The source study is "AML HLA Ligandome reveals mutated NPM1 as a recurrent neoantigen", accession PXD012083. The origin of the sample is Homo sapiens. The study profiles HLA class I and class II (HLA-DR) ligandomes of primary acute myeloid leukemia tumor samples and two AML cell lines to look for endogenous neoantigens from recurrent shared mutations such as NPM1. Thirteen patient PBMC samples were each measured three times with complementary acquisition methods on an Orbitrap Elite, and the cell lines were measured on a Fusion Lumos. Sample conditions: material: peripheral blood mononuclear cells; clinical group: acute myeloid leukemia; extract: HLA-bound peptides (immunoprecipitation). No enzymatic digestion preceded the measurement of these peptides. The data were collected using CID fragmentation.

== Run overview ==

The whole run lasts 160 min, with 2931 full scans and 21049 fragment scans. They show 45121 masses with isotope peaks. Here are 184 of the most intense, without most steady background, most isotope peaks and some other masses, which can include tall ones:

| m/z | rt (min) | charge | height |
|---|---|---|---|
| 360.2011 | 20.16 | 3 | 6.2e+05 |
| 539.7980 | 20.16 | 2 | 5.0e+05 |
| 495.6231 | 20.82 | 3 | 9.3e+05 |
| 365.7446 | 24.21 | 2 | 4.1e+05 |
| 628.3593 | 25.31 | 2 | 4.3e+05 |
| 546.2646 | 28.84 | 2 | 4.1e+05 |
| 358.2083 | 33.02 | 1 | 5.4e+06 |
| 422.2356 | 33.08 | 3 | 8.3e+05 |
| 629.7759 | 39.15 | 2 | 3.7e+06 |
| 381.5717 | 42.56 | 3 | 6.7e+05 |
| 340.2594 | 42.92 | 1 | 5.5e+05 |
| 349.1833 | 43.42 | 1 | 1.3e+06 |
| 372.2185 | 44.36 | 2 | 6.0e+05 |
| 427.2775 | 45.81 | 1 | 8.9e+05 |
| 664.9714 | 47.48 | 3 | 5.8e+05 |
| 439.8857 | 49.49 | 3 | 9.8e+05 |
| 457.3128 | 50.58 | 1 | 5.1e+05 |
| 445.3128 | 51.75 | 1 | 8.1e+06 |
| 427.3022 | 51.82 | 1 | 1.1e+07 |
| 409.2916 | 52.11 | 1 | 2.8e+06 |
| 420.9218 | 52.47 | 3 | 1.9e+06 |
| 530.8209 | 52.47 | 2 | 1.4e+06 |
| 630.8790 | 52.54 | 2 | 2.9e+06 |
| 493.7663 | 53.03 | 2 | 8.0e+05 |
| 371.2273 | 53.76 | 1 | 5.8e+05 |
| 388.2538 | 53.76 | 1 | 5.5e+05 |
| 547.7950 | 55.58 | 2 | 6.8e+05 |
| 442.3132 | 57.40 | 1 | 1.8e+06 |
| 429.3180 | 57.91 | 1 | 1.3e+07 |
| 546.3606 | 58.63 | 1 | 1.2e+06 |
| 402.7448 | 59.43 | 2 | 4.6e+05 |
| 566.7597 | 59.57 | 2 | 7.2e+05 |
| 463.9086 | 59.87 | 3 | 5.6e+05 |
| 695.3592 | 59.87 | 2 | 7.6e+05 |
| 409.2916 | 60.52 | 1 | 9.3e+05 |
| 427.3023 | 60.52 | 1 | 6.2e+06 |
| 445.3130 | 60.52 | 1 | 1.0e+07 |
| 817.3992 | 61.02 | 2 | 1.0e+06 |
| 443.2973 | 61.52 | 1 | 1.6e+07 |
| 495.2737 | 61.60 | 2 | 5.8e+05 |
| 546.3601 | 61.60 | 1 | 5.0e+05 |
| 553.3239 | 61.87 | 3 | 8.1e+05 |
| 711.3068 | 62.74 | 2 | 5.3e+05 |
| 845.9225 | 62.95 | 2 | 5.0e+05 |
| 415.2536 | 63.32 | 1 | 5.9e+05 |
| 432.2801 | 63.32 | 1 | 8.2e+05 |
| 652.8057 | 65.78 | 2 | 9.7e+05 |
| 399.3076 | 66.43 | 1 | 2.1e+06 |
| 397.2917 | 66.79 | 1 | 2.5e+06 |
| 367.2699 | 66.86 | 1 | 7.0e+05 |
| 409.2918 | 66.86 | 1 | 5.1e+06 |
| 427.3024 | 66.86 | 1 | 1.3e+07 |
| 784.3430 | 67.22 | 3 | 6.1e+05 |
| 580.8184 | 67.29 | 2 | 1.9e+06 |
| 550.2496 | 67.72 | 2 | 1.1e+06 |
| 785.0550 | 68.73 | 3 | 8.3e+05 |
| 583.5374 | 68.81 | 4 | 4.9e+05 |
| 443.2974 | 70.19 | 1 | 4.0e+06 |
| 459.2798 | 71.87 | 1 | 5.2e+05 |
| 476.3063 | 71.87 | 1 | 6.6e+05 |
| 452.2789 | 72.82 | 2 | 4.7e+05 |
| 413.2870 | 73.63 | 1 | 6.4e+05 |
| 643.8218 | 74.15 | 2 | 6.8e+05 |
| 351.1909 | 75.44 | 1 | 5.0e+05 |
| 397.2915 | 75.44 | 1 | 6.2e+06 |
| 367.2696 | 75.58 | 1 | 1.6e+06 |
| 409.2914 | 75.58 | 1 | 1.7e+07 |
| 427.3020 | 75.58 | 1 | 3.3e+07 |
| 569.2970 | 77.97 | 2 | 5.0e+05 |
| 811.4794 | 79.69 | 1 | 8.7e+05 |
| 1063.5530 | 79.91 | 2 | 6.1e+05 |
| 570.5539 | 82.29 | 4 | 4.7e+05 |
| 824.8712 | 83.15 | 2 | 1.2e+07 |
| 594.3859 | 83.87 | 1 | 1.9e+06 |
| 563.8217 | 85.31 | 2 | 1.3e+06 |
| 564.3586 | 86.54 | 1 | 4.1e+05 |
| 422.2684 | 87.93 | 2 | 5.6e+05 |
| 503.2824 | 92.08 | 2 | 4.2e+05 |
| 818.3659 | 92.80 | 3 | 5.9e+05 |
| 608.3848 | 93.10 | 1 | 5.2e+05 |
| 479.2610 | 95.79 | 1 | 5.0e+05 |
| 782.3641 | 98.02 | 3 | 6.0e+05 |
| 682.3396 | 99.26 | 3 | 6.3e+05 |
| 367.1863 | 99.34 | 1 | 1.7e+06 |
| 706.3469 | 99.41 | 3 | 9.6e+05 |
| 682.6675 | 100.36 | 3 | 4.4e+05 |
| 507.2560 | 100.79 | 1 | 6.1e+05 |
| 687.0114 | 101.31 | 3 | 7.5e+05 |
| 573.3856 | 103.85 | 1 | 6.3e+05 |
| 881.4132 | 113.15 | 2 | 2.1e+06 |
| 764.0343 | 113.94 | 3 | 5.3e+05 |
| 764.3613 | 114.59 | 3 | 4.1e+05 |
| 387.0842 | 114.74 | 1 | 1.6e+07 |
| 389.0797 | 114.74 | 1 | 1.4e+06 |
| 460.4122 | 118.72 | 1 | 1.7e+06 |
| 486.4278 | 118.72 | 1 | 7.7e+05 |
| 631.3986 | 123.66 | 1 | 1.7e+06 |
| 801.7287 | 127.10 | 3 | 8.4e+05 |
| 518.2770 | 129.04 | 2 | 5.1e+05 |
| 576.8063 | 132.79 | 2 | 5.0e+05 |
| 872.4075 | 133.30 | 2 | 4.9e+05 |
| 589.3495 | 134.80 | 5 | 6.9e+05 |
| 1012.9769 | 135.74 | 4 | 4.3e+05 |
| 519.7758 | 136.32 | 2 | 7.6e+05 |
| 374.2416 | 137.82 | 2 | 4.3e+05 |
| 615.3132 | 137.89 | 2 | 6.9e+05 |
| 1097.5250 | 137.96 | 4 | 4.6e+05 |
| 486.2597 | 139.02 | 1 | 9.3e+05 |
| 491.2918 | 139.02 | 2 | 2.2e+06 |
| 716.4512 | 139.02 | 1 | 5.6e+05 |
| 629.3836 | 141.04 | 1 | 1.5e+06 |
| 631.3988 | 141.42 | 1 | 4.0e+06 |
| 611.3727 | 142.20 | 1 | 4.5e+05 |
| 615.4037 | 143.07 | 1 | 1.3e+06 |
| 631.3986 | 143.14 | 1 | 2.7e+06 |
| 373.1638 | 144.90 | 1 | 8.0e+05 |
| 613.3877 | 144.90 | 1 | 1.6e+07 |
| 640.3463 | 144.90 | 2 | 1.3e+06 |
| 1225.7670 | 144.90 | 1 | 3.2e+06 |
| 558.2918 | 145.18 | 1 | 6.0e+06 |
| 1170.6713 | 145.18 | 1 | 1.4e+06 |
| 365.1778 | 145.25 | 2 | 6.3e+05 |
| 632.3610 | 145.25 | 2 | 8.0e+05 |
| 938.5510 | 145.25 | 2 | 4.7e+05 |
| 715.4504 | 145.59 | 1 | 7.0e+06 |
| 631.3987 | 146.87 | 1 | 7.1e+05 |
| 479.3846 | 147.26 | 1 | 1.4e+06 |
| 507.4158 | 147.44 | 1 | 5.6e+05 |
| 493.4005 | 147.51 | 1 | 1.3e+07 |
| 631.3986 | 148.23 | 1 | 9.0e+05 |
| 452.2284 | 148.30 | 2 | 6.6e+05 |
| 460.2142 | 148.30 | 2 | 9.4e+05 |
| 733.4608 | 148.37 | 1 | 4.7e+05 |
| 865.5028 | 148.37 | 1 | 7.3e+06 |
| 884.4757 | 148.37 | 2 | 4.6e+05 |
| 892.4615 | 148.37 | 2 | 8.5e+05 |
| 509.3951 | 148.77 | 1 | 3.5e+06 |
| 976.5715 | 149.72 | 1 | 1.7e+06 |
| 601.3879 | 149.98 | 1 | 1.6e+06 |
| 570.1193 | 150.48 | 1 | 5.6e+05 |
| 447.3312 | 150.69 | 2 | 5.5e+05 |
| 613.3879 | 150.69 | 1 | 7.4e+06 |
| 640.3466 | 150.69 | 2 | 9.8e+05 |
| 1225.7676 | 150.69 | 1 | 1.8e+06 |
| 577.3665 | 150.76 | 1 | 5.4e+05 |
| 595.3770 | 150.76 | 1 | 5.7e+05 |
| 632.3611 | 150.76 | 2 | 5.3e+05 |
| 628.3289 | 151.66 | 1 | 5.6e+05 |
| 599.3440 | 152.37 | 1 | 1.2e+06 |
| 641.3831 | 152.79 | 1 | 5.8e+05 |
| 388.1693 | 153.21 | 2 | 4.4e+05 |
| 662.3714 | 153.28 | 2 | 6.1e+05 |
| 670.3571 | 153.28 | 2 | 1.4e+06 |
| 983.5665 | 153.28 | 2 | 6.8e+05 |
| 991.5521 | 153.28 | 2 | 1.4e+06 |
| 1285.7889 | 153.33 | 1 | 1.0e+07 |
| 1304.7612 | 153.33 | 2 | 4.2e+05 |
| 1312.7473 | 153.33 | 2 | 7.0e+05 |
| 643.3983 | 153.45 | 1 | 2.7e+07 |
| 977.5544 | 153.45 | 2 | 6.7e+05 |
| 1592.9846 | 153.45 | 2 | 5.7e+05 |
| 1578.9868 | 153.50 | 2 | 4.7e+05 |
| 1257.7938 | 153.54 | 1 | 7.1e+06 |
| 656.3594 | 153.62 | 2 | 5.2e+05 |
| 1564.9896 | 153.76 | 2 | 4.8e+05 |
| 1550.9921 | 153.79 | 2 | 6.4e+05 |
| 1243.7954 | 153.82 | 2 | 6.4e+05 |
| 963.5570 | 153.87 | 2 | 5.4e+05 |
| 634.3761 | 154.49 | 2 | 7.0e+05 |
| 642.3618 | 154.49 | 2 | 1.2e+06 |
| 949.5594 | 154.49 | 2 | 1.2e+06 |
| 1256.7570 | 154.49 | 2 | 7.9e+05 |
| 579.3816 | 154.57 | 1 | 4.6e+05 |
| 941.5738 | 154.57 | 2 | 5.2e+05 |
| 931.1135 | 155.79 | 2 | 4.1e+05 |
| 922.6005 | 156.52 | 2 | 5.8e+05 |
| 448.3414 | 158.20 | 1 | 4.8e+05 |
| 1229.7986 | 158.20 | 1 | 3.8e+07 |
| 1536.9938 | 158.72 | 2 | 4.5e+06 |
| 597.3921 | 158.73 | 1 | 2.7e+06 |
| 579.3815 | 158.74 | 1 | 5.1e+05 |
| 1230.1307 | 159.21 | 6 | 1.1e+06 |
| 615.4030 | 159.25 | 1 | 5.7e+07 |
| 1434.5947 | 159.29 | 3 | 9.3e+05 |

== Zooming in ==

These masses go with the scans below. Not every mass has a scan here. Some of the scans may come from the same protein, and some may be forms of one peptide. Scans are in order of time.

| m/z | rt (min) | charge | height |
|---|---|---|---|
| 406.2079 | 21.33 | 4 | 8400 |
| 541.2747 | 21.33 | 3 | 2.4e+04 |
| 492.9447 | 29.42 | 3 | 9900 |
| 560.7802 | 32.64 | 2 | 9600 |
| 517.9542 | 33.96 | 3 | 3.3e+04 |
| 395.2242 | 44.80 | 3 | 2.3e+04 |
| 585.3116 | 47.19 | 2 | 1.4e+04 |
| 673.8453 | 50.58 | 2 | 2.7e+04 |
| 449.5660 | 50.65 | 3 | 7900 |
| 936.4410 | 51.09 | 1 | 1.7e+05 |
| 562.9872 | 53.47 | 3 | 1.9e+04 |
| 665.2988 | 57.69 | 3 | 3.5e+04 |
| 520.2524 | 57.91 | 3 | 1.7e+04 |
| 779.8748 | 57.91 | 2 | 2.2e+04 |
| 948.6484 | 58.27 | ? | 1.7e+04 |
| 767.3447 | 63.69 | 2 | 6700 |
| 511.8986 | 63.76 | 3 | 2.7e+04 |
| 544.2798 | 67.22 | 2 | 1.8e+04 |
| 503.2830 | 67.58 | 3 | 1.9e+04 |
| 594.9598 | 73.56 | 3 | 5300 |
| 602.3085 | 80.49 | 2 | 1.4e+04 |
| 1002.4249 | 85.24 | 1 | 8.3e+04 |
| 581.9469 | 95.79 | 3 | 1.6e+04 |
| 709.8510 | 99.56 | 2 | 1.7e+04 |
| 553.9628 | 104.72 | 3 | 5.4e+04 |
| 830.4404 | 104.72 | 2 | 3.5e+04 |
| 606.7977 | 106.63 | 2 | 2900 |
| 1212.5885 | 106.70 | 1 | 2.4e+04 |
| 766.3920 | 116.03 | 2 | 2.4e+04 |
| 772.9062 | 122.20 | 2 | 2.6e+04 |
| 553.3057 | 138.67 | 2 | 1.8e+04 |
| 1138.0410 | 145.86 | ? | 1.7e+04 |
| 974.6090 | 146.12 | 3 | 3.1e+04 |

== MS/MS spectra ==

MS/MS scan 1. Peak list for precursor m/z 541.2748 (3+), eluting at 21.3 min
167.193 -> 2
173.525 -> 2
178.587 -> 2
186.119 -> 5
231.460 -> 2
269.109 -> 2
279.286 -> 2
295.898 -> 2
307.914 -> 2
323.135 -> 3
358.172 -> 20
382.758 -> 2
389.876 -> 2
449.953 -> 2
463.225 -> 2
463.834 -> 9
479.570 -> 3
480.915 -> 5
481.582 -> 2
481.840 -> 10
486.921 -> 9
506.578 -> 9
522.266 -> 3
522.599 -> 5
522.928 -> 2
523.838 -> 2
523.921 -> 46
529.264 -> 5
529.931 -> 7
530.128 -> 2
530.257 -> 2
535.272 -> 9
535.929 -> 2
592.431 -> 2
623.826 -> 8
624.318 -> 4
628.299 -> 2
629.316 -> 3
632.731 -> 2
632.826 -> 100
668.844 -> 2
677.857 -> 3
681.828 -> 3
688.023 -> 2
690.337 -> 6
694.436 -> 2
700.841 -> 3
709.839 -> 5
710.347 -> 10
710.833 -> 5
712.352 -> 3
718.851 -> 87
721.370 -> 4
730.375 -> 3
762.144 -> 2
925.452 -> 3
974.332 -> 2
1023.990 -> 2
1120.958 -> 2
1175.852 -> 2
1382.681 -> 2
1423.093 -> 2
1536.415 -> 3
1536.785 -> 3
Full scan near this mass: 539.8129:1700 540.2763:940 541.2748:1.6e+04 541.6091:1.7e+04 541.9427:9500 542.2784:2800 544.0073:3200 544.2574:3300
Interpreted peaks: 269.11 y2, 925.45 y8, 463.23 y8^2, 632.83 y11^2, 690.34 y12^2, 718.85 y13^2, 479.57 y13^3, 522.27 y14^3, 358.17 b4, 623.83 y11-H2O^2, 624.32 y11-NH3^2, 681.83 y12-NH3^2, 709.84 y13-H2O^2, 710.35 y13-NH3^2, 668.84 b13-NH3^2, 712.35 b14-NH3^2, 535.27 parent-H2O^3, 522.60 y14^3 M+1
Assignment: GKGDPNKPRGKMSSY
Confidence: 0.90
Source protein: High mobility group protein B2 (HMGB2, P26583)

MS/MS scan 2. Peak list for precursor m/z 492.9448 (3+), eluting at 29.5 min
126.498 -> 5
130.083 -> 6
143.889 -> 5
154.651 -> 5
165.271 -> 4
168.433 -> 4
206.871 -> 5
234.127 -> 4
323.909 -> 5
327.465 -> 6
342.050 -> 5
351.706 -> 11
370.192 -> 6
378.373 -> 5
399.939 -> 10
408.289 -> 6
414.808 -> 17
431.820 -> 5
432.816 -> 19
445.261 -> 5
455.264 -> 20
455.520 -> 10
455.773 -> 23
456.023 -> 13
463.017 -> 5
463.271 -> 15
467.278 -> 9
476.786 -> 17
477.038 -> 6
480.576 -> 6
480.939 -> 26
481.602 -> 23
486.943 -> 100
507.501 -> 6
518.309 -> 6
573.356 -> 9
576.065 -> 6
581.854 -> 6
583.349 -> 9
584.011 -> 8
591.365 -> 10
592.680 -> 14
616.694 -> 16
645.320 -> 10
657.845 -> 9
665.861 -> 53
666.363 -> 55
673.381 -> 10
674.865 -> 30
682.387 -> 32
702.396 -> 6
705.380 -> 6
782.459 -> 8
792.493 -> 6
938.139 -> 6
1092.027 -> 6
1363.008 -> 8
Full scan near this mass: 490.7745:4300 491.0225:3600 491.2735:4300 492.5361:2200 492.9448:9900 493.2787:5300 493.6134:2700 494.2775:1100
Interpreted peaks: 463.27 y4, 591.37 y5, 467.28 y8^2, 581.85 y10^2, 682.39 y12^2, 455.26 y12^3, 645.32 b6, 665.86 b12^2, 445.26 y4-H2O, 702.40 y6-NH3, 351.71 y6-NH3^2, 673.38 y12-H2O^2, 486.94 parent-H2O^3, 666.36 b12^2 M+1
Assignment: (ac)-ASNKTTLQKMGKK
Confidence: 0.99
Source protein: Chromobox protein homolog 3 (CBX3, Q13185)

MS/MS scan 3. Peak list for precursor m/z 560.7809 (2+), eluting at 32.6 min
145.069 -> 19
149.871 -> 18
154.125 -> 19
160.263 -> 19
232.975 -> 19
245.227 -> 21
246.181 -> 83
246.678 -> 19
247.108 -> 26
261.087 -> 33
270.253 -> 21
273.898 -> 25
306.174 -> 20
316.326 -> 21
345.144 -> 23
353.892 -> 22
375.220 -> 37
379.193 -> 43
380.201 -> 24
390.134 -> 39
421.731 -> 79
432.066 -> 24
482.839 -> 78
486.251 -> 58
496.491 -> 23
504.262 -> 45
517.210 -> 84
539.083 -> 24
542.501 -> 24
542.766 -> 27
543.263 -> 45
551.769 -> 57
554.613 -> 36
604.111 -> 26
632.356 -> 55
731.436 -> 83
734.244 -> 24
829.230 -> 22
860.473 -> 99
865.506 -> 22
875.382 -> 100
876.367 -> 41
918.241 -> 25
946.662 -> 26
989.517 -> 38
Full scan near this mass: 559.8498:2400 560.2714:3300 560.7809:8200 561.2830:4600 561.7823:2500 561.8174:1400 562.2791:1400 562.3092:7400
Interpreted peaks: 246.18 y2, 375.22 y3, 504.26 y4, 632.36 y5, 731.44 y6, 860.47 y7, 989.52 y8, 261.09 b2, 390.13 b3, 875.38 b7, 486.25 y4-H2O, 421.73 y7-H2O^2, 551.77 parent-H2O^2
Assignment: MEEVKEEVK
Confidence: 0.99
Source protein: Probable ATP-dependent RNA helicase DDX46 (DDX46, Q7L014)

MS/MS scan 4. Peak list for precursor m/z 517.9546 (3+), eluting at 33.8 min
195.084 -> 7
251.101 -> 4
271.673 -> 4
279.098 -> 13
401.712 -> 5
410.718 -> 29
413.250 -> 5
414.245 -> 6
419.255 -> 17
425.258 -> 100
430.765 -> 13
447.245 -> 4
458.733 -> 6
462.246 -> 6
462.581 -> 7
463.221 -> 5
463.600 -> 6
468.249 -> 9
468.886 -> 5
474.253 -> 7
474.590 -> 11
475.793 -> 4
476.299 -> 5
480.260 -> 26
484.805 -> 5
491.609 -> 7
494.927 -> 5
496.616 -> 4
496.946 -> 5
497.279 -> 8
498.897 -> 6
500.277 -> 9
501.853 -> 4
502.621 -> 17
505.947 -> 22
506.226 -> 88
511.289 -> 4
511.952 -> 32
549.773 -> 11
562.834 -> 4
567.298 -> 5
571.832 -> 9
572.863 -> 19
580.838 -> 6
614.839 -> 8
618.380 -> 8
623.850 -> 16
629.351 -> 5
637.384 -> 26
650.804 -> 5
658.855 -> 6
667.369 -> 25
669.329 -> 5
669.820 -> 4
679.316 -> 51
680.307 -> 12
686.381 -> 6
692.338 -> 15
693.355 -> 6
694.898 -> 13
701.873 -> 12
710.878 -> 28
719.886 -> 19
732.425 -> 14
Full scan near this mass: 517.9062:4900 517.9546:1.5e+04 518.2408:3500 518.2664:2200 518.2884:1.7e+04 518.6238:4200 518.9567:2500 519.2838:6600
Interpreted peaks: 419.26 y4, 618.38 y6, 732.43 y7, 430.77 y8^2, 572.86 y10^2, 637.38 y11^2, 425.26 y11^3, 694.90 y12^2, 463.60 y12^3, 279.10 b2, 692.34 b5, 410.72 b6^2, 623.85 b10^2, 667.37 b11^2, 710.88 b12^2, 686.38 y12-NH3^2, 401.71 b6-H2O^2, 458.73 b7-H2O^2, 614.84 b10-H2O^2, 658.86 b11-NH3^2, 701.87 b12-H2O^2, 251.10 a2, 511.95 parent-H2O^3, 414.25 int ERK
Assignment: YDERKKNAKISSL
Confidence: 0.99
Source protein: Small ribosomal subunit protein eS8 (RPS8, P62241)

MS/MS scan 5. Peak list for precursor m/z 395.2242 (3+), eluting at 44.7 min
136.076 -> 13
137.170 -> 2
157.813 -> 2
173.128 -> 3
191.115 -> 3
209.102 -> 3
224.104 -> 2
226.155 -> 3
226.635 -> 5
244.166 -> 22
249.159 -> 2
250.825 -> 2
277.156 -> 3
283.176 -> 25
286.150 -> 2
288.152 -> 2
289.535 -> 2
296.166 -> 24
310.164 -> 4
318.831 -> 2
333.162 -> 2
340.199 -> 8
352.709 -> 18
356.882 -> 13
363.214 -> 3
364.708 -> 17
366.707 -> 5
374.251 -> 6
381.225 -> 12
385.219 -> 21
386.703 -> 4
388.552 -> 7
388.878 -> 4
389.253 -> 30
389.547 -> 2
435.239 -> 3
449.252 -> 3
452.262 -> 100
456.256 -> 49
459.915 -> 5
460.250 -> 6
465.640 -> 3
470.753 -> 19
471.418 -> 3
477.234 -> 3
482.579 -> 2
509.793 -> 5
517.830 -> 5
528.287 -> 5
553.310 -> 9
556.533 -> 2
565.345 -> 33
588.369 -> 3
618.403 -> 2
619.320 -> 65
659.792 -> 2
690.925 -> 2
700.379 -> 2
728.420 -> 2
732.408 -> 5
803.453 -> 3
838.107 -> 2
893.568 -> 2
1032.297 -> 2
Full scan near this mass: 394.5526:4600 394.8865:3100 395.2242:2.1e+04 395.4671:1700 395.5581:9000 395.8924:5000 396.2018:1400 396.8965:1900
Interpreted peaks: 244.17 y2, 381.23 y3, 191.12 y3^2, 452.26 y4, 226.64 y4^2, 565.35 y5, 283.18 y5^2, 364.71 y6^2, 356.88 y9^3, 385.22 b3, 456.26 b4, 619.32 b5, 310.16 b5^2, 732.41 b6, 366.71 b6^2, 470.75 b8^2, 226.16 y2-H2O, 363.21 y3-H2O, 435.24 y4-NH3, 389.55 parent-NH3^3, 209.10 int AH, 249.16 int YI-CO, 277.16 int YI, 136.08 imm. Y
Assignment: DRLAYIAHPK
Confidence: 0.99
Source protein: Large ribosomal subunit protein eL29 (RPL29, P47914)

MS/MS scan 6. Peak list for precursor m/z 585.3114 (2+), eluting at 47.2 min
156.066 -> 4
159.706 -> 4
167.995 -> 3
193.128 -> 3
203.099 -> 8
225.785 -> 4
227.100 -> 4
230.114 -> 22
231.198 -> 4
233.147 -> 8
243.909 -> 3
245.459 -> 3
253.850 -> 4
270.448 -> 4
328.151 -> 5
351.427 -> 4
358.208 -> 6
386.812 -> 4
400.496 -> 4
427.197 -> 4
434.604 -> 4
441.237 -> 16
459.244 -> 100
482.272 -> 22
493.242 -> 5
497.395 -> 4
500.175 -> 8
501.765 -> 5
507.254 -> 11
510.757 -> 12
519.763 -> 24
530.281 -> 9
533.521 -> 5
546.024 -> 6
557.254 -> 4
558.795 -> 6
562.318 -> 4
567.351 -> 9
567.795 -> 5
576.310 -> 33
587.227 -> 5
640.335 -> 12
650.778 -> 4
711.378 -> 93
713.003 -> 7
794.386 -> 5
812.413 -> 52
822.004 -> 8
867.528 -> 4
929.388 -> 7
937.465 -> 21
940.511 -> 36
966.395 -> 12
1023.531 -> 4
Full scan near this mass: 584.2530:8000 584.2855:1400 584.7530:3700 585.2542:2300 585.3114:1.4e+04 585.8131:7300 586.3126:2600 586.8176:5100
Interpreted peaks: 233.15 y2, 459.24 y4, 530.28 y5, 812.41 y8, 940.51 y9, 230.11 b2, 358.21 b3, 640.34 b6, 711.38 b7, 937.47 b9, 519.76 b10^2, 441.24 y4-H2O, 510.76 b10-H2O^2, 576.31 parent-H2O^2, 227.10 int PE, 328.15 int PET, 482.27 int QKPQ
Assignment: TQKPQGAPETL
Confidence: 0.99
Source protein: Vascular endothelial zinc finger 1 (VEZF1, Q14119)

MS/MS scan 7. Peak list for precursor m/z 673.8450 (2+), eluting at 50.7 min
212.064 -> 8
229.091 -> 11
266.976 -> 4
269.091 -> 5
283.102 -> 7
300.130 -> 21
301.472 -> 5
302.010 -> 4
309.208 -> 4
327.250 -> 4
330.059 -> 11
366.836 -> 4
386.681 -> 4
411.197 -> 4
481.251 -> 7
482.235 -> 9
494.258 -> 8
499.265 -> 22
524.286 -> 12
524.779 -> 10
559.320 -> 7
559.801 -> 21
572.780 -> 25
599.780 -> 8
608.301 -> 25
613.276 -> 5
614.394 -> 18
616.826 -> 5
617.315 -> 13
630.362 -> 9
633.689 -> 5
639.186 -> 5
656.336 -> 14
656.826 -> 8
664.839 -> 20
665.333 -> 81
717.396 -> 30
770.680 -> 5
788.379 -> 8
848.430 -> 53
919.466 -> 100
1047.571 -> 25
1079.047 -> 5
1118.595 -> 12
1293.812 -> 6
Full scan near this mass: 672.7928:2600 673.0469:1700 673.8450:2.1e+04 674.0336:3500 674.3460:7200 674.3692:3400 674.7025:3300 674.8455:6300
Interpreted peaks: 559.32 y5, 630.36 y6, 717.40 y7, 848.43 y8, 919.47 y9, 1047.57 y10, 524.29 y10^2, 1118.60 y11, 559.80 y11^2, 616.83 y12^2, 229.09 b2, 300.13 b3, 499.27 b5, 788.38 b8, 572.78 b11^2, 608.30 b12^2, 212.06 b2-NH3, 283.10 b3-NH3, 411.20 b4-NH3, 481.25 b5-H2O, 482.24 b5-NH3, 613.28 b6-NH3, 599.78 b12-NH3^2, 664.84 parent-H2O^2, 665.33 parent-NH3^2
Assignment: NNAKAMSARAEAI
Confidence: 0.99
Source protein: Large ribosomal subunit protein eL29 (RPL29, P47914)

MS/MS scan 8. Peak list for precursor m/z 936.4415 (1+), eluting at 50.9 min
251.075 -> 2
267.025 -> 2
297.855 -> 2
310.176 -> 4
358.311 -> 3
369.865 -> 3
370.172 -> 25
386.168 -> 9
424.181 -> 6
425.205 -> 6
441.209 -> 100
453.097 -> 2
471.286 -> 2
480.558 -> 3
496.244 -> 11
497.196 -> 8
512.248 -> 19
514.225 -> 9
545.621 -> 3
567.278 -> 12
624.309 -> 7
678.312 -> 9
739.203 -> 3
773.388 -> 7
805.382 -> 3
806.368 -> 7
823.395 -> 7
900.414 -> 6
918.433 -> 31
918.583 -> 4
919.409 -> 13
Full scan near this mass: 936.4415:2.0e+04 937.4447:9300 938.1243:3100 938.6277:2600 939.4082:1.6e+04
Interpreted peaks: 310.18 y2, 425.21 y3, 496.24 y4, 567.28 y5, 823.40 y7, 370.17 b3, 441.21 b4, 512.25 b5, 678.31 y6-NH3, 805.38 y7-H2O, 806.37 y7-NH3, 424.18 b4-NH3, 918.43 parent-H2O, 919.41 parent-NH3, 386.17 int QAAD
Assignment: (ac)-AQQAADKY
Confidence: 0.99
Source protein: Myosin-9 (MYH9, P35579)

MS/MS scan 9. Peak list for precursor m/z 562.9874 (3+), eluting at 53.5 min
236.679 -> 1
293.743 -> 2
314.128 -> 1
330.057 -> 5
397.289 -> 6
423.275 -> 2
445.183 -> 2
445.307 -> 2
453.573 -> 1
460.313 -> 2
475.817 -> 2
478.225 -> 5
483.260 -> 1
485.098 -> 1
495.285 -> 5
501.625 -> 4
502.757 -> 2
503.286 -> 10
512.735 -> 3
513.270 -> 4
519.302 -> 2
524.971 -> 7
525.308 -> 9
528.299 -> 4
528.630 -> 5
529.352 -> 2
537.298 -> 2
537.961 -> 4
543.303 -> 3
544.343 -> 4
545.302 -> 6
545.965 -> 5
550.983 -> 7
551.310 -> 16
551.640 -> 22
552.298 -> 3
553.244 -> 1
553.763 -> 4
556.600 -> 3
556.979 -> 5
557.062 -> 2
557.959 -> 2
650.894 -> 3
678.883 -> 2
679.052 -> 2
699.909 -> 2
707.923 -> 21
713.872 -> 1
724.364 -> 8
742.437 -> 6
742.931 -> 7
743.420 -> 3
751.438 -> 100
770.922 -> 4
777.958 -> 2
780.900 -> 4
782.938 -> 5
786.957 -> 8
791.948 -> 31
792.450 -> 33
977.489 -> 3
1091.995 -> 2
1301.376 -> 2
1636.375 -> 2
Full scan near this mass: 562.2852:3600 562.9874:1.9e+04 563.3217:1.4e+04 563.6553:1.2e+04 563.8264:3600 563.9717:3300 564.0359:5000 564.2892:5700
Interpreted peaks: 460.31 y4, 423.28 y7^2, 529.35 y9^2, 650.89 y11^2, 707.92 y12^2, 751.44 y13^2, 786.96 y14^2, 524.97 y14^3, 770.92 b14^2, 742.44 y13-H2O^2, 742.93 y13-NH3^2, 777.96 y14-H2O^2, 556.98 parent-H2O^3, 525.31 y14^3 M+1
Assignment: NASNNELVRTKTLVK
Confidence: 0.99
Source protein: Small ribosomal subunit protein eS8 (RPS8, P62241)

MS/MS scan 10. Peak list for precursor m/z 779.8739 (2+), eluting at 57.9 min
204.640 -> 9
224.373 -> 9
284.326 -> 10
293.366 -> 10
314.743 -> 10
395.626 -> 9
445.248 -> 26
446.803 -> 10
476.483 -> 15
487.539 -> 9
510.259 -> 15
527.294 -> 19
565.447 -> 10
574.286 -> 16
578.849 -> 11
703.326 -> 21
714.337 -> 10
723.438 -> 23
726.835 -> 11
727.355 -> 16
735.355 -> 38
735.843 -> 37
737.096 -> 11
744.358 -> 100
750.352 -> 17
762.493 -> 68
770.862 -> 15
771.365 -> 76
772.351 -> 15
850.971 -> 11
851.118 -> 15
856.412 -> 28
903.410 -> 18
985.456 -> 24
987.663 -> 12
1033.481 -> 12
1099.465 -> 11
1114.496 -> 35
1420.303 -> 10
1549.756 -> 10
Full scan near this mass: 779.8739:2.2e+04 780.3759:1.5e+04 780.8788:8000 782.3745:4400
Interpreted peaks: 445.25 y4, 574.29 y5, 703.33 y6, 903.41 y8, 527.29 b4, 856.41 b7, 985.46 b8, 1114.50 b9, 735.36 b12^2, 510.26 b4-NH3, 726.84 b12-NH3^2, 770.86 parent-H2O^2, 771.37 parent-NH3^2
Assignment: RQLEEAEEEAQRA
Confidence: 0.99
Source protein: Myosin-9 (MYH9, P35579)

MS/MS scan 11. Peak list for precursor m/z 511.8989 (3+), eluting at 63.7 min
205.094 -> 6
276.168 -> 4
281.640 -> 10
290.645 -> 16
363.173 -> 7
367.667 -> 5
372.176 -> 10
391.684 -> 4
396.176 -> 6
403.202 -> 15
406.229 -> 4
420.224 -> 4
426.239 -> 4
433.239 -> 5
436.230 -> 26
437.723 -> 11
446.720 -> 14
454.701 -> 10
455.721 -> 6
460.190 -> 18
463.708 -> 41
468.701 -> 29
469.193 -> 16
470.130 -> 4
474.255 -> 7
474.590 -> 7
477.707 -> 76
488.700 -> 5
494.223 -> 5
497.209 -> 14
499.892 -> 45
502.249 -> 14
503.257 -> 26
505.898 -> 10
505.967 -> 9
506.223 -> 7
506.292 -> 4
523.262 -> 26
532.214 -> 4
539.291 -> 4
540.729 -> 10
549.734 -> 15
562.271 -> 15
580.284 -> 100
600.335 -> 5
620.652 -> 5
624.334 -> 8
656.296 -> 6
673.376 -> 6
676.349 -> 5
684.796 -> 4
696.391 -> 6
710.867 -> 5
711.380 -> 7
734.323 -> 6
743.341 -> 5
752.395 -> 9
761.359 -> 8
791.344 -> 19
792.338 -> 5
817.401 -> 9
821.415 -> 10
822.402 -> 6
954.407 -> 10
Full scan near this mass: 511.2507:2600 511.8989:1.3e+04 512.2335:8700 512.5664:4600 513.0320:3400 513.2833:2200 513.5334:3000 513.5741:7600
Interpreted peaks: 436.23 y4, 523.26 y5, 580.28 y6, 290.65 y6^2, 743.34 y7, 372.18 y7^2, 734.32 b7, 367.67 b7^2, 791.34 b8, 396.18 b8^2, 954.41 b9, 477.71 b9^2, 506.22 b10^2, 549.73 b11^2, 656.30 b13^2, 562.27 y6-H2O, 281.64 y6-H2O^2, 363.17 y7-H2O^2, 391.68 y8-H2O^2, 468.70 b9-H2O^2, 469.19 b9-NH3^2, 497.21 b10-H2O^2, 540.73 b11-H2O^2, 505.90 parent-H2O^3
Assignment: NFRGGSDGYGSGRGF
Confidence: 0.90
Source protein: Heterogeneous nuclear ribonucleoproteins A2/B1 (HNRNPA2B1, P22626)

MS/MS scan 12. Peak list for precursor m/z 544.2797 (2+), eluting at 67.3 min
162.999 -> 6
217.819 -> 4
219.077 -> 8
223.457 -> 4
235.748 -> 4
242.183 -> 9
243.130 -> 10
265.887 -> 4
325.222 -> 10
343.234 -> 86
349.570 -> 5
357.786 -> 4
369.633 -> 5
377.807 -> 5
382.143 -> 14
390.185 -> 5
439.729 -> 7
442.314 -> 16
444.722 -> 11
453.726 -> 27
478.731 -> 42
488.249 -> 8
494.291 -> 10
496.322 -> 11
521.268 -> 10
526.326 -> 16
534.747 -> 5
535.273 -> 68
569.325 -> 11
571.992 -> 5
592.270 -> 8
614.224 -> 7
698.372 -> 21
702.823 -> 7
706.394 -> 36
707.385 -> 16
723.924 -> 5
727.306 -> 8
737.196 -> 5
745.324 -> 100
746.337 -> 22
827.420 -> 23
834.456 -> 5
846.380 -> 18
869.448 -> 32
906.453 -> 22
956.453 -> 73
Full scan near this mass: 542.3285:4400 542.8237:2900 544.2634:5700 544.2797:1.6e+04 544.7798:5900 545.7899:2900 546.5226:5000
Interpreted peaks: 390.19 y3, 745.32 y6, 846.38 y7, 242.18 b2, 343.23 b3, 569.33 b5, 698.37 b6, 827.42 b7, 956.45 b8, 478.73 b8^2, 243.13 y2-H2O, 727.31 y6-H2O, 325.22 b3-H2O, 535.27 parent-H2O^2
Assignment: KLTPEEEEI
Confidence: 0.99
Source protein: Small ribosomal subunit protein eS8 (RPS8, P62241)

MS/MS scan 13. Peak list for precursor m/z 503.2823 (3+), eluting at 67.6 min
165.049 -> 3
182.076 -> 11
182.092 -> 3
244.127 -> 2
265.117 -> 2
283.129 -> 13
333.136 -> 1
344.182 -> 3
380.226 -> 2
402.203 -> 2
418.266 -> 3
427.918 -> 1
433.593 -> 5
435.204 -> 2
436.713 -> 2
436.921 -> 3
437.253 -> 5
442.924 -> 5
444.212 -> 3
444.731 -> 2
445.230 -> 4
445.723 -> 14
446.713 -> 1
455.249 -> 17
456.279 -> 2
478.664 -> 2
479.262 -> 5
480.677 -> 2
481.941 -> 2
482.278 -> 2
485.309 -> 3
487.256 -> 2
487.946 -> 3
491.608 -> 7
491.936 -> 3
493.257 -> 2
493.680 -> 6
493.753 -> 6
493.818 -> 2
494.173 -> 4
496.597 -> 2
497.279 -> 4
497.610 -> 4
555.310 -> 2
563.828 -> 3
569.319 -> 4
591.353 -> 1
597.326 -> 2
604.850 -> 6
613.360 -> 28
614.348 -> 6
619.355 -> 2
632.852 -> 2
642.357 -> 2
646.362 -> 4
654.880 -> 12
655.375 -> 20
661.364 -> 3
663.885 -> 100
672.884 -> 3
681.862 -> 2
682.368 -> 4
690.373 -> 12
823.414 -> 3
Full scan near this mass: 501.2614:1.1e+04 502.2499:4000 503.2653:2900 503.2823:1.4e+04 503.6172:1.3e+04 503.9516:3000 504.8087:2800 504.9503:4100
Interpreted peaks: 283.13 y2, 632.85 y11^2, 690.37 y12^2, 244.13 b2, 456.28 b4, 563.83 b10^2, 613.36 b11^2, 663.89 b12^2, 265.12 y2-H2O, 681.86 y12-NH3^2, 555.31 b10-NH3^2, 604.85 b11-NH3^2, 654.88 b12-H2O^2, 655.38 b12-NH3^2, 497.28 parent-H2O^3, 497.61 parent-NH3^3, 485.31 int VKEK, 682.37 y12-NH3^2 M+1
Assignment: KDLVKEKVGEVTY
Confidence: 0.99
Source protein: Heterogeneous nuclear ribonucleoprotein M (HNRNPM, P52272)

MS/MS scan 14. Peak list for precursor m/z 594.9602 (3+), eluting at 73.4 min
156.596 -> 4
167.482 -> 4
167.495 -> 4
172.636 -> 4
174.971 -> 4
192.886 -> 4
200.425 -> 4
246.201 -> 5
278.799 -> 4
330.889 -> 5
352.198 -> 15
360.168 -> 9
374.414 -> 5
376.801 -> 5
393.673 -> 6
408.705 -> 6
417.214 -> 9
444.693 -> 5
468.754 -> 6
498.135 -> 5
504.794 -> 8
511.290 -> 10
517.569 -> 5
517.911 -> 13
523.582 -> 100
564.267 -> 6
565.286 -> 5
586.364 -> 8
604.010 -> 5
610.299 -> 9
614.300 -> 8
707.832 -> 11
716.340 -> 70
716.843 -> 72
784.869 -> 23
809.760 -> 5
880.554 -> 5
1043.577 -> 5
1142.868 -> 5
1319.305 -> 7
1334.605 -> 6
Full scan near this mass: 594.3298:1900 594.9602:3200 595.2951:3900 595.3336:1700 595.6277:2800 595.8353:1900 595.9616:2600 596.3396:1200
Interpreted peaks: 417.21 y6^2, 610.30 y10^2, 1334.61 y11, 716.34 y12^2, 784.87 y13^2, 523.58 y13^3, 352.20 b3, 564.27 b5, 408.71 y6-NH3^2, 707.83 y12-NH3^2, 716.84 y12^2 M+1
Assignment: TLHPDLGTDKDKEQW
Confidence: 0.90
Source protein: L-lactate dehydrogenase A chain (LDHA, P00338)

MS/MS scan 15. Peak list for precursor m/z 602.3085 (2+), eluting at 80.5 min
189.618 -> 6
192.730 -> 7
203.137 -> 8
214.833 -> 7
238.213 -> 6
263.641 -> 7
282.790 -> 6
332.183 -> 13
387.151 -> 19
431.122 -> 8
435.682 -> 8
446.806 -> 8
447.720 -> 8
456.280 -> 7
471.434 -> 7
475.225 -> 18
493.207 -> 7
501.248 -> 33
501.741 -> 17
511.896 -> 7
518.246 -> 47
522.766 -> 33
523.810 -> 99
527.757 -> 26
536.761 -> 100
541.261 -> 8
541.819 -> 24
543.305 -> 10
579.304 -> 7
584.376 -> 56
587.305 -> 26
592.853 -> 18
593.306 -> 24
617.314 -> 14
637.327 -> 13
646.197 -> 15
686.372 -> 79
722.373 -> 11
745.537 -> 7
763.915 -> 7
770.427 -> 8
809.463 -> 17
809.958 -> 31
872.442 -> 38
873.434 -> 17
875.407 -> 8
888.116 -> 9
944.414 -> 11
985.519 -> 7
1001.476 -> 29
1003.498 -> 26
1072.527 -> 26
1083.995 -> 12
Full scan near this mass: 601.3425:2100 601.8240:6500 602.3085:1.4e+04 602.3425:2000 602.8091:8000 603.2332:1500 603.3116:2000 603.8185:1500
Interpreted peaks: 203.14 y2, 332.18 y3, 518.25 y5, 617.31 y6, 875.41 y8, 1003.50 y9, 587.31 b5, 686.37 b6, 872.44 b8, 1001.48 b9, 501.25 b9^2, 1072.53 b10, 536.76 b10^2, 527.76 b10-H2O^2, 593.31 parent-H2O^2, 387.15 int GEEA
Assignment: SLKEEVGEEAI
Confidence: 0.99
Source protein: Myosin-9 (MYH9, P35579)

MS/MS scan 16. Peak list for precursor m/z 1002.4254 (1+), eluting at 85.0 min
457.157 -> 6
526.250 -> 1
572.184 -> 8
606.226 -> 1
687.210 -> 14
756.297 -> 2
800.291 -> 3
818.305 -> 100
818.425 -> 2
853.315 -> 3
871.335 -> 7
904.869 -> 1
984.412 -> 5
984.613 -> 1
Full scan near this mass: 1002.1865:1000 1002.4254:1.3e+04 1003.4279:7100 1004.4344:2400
Interpreted peaks: 606.23 y5, 818.31 y7, 526.25 b5, 756.30 b7, 871.34 b8, 800.29 y7-H2O, 853.32 b8-H2O, 984.41 parent-H2O, 457.16 int PDED, 572.18 int PDEDD, 687.21 int PDEDDD
Assignment: ALPDEDDDL
Confidence: 0.99
Source protein: GTP-binding nuclear protein Ran (RAN, P62826)

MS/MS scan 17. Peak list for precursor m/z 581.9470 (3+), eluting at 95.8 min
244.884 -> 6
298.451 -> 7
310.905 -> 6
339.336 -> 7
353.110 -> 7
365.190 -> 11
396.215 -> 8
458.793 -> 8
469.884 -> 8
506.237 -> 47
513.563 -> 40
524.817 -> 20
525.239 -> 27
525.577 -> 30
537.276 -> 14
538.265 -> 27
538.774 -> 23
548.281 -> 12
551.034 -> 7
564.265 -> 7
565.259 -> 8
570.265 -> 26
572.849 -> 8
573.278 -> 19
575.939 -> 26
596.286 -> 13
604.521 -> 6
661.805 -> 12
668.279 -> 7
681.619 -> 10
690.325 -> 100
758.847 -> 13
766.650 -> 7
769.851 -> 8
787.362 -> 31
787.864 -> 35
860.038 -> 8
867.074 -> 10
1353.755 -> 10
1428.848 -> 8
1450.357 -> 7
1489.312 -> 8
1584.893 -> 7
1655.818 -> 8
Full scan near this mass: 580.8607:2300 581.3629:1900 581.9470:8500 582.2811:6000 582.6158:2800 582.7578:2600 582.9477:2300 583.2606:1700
Interpreted peaks: 548.28 y4, 538.77 y9^2, 596.29 y10^2, 661.81 y11^2, 690.33 y12^2, 758.85 y13^2, 506.24 y13^3, 787.36 y14^2, 525.24 y14^3, 365.19 b4, 668.28 b7, 575.94 parent-H2O^3, 525.58 y14^3 M+1, 787.86 y14^2 M+1
Assignment: GLGHGMDRVGSEIERM
Confidence: 0.90
Source protein: Heterogeneous nuclear ribonucleoprotein M (HNRNPM, P52272)

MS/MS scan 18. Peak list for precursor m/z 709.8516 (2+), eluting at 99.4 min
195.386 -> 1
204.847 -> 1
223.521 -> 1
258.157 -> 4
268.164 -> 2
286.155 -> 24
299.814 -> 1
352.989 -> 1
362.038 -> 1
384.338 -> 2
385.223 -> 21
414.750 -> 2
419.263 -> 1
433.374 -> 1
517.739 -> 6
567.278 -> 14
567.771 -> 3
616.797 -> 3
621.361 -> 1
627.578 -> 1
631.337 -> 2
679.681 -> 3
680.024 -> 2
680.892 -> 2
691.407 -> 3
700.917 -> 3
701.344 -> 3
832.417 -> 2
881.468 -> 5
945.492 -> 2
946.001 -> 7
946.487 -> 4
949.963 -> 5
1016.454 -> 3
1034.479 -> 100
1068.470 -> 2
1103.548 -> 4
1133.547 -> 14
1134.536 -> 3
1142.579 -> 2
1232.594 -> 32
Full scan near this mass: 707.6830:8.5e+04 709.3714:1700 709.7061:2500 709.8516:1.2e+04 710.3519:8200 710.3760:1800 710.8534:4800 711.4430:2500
Interpreted peaks: 1034.48 y10, 517.74 y10^2, 1133.55 y11, 567.28 y11^2, 286.16 b2, 385.22 b3, 1103.55 b10, 1232.59 b11, 616.80 b11^2, 258.16 a2, 701.34 parent-NH3^2
Assignment: VWVPSDKSGFEPA
Confidence: 0.90
Source protein: Myosin-9 (MYH9, P35579)

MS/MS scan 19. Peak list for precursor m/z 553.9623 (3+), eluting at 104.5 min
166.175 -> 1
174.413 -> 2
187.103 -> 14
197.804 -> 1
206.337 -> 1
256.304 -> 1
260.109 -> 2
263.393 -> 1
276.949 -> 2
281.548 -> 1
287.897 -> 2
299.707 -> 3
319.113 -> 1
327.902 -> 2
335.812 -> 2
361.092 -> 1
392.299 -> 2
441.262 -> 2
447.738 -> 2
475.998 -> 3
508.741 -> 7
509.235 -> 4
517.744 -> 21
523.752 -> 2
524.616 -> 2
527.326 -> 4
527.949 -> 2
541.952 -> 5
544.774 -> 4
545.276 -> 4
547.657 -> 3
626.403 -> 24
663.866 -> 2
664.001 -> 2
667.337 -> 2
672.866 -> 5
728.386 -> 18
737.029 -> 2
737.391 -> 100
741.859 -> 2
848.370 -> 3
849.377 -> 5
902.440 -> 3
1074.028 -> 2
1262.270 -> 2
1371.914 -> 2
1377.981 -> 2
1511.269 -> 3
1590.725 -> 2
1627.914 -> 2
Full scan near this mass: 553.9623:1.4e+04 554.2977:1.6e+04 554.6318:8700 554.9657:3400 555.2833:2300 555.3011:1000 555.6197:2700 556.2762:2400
Relative to scan 18, this peptide measures about 241.18 Da heavier. Shared peaks include scan 18's y10^2. Moved by the same mass, divided by the ion's charge: scan 18's b3 to 626.40 (b5 here), b11^2 to 737.39 (b13^2 here).
Interpreted peaks: 517.74 y10^2, 626.40 b5, 672.87 b12^2, 737.39 b13^2, 508.74 y10-H2O^2, 509.24 y10-NH3^2, 663.87 b12-H2O^2, 728.39 b13-H2O^2
Assignment: KLVWVPSDKSGFEPA
Confidence: 0.90
Source protein: Myosin-9 (MYH9, P35579)

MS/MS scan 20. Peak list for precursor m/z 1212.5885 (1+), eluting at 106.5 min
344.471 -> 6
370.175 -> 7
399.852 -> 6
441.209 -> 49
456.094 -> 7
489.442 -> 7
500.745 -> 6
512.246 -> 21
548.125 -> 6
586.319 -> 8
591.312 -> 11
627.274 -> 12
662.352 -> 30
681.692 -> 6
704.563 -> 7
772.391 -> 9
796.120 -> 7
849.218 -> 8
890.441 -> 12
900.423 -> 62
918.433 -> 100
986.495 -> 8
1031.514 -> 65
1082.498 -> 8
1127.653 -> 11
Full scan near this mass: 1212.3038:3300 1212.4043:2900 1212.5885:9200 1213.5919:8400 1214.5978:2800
Relative to scan 8, this peptide measures about 276.15 Da heavier. Shared peaks include that scan's b3, b4 and b5. Moved by the same mass: scan 8's y2 to 586.32 (y4 here), y4 to 772.39 (y6 here).
Interpreted peaks: 586.32 y4, 772.39 y6, 370.18 b3, 441.21 b4, 512.25 b5, 627.27 b6, 918.43 b8, 1031.51 b9, 900.42 b8-H2O, 890.44 a8
Assignment: (ac)-AQQAADKYLY
Confidence: 0.99
Source protein: Myosin-9 (MYH9, P35579)

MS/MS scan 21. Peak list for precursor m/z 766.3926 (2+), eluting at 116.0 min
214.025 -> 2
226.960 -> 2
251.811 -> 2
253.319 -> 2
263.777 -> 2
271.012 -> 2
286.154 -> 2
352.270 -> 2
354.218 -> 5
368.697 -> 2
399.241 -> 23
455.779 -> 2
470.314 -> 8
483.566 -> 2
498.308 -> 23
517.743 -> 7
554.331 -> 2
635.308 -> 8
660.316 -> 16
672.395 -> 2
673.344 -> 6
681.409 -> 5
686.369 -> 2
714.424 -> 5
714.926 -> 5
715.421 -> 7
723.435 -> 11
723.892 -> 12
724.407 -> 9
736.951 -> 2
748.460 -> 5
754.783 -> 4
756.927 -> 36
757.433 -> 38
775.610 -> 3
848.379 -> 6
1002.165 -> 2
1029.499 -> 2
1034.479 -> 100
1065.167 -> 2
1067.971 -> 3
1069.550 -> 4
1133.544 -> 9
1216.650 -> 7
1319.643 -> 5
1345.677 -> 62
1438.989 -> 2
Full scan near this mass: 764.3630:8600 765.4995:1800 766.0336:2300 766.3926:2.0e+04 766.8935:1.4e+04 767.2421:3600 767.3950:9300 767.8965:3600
Relative to scan 18, the neutral mass is about 113.08 Da heavier. The peaks in common include scan 18's y10, y10^2 and y11. Moved by the same mass, divided by the ion's charge: that scan's b2 to 399.24 (b3 here), b3 to 498.31 (b4 here), b10 to 1216.65 (b11 here), b11 to 1345.68 (b12 here), b11^2 to 673.34 (b12^2 here).
Interpreted peaks: 1034.48 y10, 517.74 y10^2, 1133.54 y11, 660.32 y12^2, 399.24 b3, 498.31 b4, 1216.65 b11, 1345.68 b12, 673.34 b12^2, 470.31 a4, 286.15 int VW
Assignment: LVWVPSDKSGFEPA
Confidence: 0.90
Source protein: Myosin-9 (MYH9, P35579)

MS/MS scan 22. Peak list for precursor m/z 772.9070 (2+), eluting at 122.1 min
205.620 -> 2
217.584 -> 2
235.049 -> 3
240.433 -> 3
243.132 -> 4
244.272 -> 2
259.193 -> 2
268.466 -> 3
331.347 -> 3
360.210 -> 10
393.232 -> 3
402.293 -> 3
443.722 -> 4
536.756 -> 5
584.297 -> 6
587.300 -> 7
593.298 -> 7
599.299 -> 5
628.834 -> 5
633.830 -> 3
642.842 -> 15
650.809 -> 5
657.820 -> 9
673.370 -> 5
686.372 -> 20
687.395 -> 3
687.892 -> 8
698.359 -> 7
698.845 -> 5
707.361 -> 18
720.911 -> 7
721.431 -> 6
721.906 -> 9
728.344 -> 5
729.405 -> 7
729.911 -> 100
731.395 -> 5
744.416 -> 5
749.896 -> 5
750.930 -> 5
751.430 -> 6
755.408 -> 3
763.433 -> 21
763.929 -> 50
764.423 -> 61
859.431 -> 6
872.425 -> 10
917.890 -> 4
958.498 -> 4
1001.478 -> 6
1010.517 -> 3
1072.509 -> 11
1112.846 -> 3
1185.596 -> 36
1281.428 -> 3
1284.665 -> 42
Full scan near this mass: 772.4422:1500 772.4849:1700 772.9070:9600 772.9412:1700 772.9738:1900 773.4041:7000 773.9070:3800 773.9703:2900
Compared with scan 15, the neutral mass is about 341.20 Da heavier. Recurring here: scan 15's b5, b6, b8, b9, b10 and b10^2. Shifted by that mass: that scan's y3 to 673.37 (y6 here), y5 to 859.43 (y8 here), y6 to 958.50 (y9 here).
Interpreted peaks: 360.21 y3, 673.37 y6, 859.43 y8, 958.50 y9, 587.30 b5, 686.37 b6, 872.43 b8, 1001.48 b9, 1072.51 b10, 536.76 b10^2, 1185.60 b11, 593.30 b11^2, 1284.67 b12, 642.84 b12^2, 707.36 b13^2, 243.13 y2-H2O, 584.30 b11-H2O^2, 633.83 b12-H2O^2, 698.36 b13-H2O^2, 698.85 b13-NH3^2
Assignment: SLKEEVGEEAIVEL
Confidence: 0.99
Source protein: Myosin-9 (MYH9, P35579)

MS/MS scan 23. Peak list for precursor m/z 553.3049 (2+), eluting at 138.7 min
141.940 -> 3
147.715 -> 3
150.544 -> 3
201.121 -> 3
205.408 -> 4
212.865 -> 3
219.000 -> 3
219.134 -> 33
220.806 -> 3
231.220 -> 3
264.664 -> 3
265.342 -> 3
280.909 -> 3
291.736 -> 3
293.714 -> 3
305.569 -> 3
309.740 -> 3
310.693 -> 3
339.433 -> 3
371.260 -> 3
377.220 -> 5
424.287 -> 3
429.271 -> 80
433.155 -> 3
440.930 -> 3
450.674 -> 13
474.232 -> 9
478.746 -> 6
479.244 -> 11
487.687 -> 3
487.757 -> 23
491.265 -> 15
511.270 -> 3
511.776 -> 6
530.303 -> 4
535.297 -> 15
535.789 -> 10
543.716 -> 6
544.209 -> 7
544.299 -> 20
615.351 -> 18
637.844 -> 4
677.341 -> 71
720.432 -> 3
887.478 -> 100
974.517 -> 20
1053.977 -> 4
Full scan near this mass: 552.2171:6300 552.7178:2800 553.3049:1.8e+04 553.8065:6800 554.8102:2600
Interpreted peaks: 219.13 y2, 429.27 y4, 615.35 y5, 377.22 b3, 491.27 b4, 677.34 b5, 887.48 b7, 974.52 b8, 487.76 b8^2, 201.12 y2-H2O, 474.23 b4-NH3, 479.24 b8-NH3^2, 544.30 parent-H2O^2, 511.27 int NWPI
Assignment: KTFNWPISL
Confidence: 0.99
Source protein: Zinc finger protein 555 (ZNF555, Q8NEP9)

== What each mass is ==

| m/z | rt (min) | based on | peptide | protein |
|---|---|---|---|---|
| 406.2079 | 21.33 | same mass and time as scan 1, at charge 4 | GKGDPNKPRGKMSSY | HMGB2 |
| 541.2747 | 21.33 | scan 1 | GKGDPNKPRGKMSSY | HMGB2 |
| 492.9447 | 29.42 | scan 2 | (ac)-ASNKTTLQKMGKK | CBX3 |
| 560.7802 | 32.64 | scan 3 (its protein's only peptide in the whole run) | MEEVKEEVK | DDX46 (rests on one peptide) |
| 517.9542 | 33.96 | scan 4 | YDERKKNAKISSL | RPS8 |
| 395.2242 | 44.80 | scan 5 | DRLAYIAHPK | RPL29 |
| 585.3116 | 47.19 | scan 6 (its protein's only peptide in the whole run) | TQKPQGAPETL | VEZF1 (rests on one peptide) |
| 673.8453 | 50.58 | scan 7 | NNAKAMSARAEAI | RPL29 |
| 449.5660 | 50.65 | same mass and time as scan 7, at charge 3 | NNAKAMSARAEAI | RPL29 |
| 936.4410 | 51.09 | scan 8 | (ac)-AQQAADKY | MYH9 |
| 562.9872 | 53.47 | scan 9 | NASNNELVRTKTLVK | RPS8 |
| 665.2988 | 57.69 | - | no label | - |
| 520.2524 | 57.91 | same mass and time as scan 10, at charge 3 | RQLEEAEEEAQRA | MYH9 |
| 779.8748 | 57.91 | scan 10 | RQLEEAEEEAQRA | MYH9 |
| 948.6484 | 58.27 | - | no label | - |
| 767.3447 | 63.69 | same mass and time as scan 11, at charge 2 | NFRGGSDGYGSGRGF | HNRNPA2B1 |
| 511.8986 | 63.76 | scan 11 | NFRGGSDGYGSGRGF | HNRNPA2B1 |
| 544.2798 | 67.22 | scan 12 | KLTPEEEEI | RPS8 |
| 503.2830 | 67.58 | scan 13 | KDLVKEKVGEVTY | HNRNPM |
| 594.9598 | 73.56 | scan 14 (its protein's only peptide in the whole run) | TLHPDLGTDKDKEQW | LDHA (rests on one peptide) |
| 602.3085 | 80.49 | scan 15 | SLKEEVGEEAI | MYH9 |
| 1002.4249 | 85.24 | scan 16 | ALPDEDDDL | RAN |
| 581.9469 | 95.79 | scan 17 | GLGHGMDRVGSEIERM | HNRNPM |
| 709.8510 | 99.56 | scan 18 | VWVPSDKSGFEPA | MYH9 |
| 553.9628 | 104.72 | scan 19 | KLVWVPSDKSGFEPA | MYH9 |
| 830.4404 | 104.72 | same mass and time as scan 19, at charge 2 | KLVWVPSDKSGFEPA | MYH9 |
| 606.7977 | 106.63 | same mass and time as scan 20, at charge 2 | (ac)-AQQAADKYLY | MYH9 |
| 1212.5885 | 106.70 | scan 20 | (ac)-AQQAADKYLY | MYH9 |
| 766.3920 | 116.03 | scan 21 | LVWVPSDKSGFEPA | MYH9 |
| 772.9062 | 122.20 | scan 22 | SLKEEVGEEAIVEL | MYH9 |
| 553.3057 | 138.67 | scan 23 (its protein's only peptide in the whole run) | KTFNWPISL | ZNF555 (rests on one peptide) |
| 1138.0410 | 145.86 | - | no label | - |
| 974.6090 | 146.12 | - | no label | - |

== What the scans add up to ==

- Scans 4, 9 and 12: 3 peptides of Small ribosomal subunit protein eS8 (RPS8, P62241). These scans cover residues 84-98, 128-136 and 149-161 of its 208 residues.
- Scans 5 and 7: 2 peptides of Large ribosomal subunit protein eL29 (RPL29, P47914). These scans cover residues 60-72 and 94-103 of its 159 residues.
- Scans 8, 10, 15, 18, 19, 20, 21 and 22: 8 peptides of Myosin-9 (MYH9, P35579). These scans cover residues 2-11, 30-58 and 1877-1889 of its 1960 residues.
- Scans 13 and 17: 2 peptides of Heterogeneous nuclear ribonucleoprotein M (HNRNPM, P52272). These scans cover residues 88-100 and 422-437 of its 730 residues.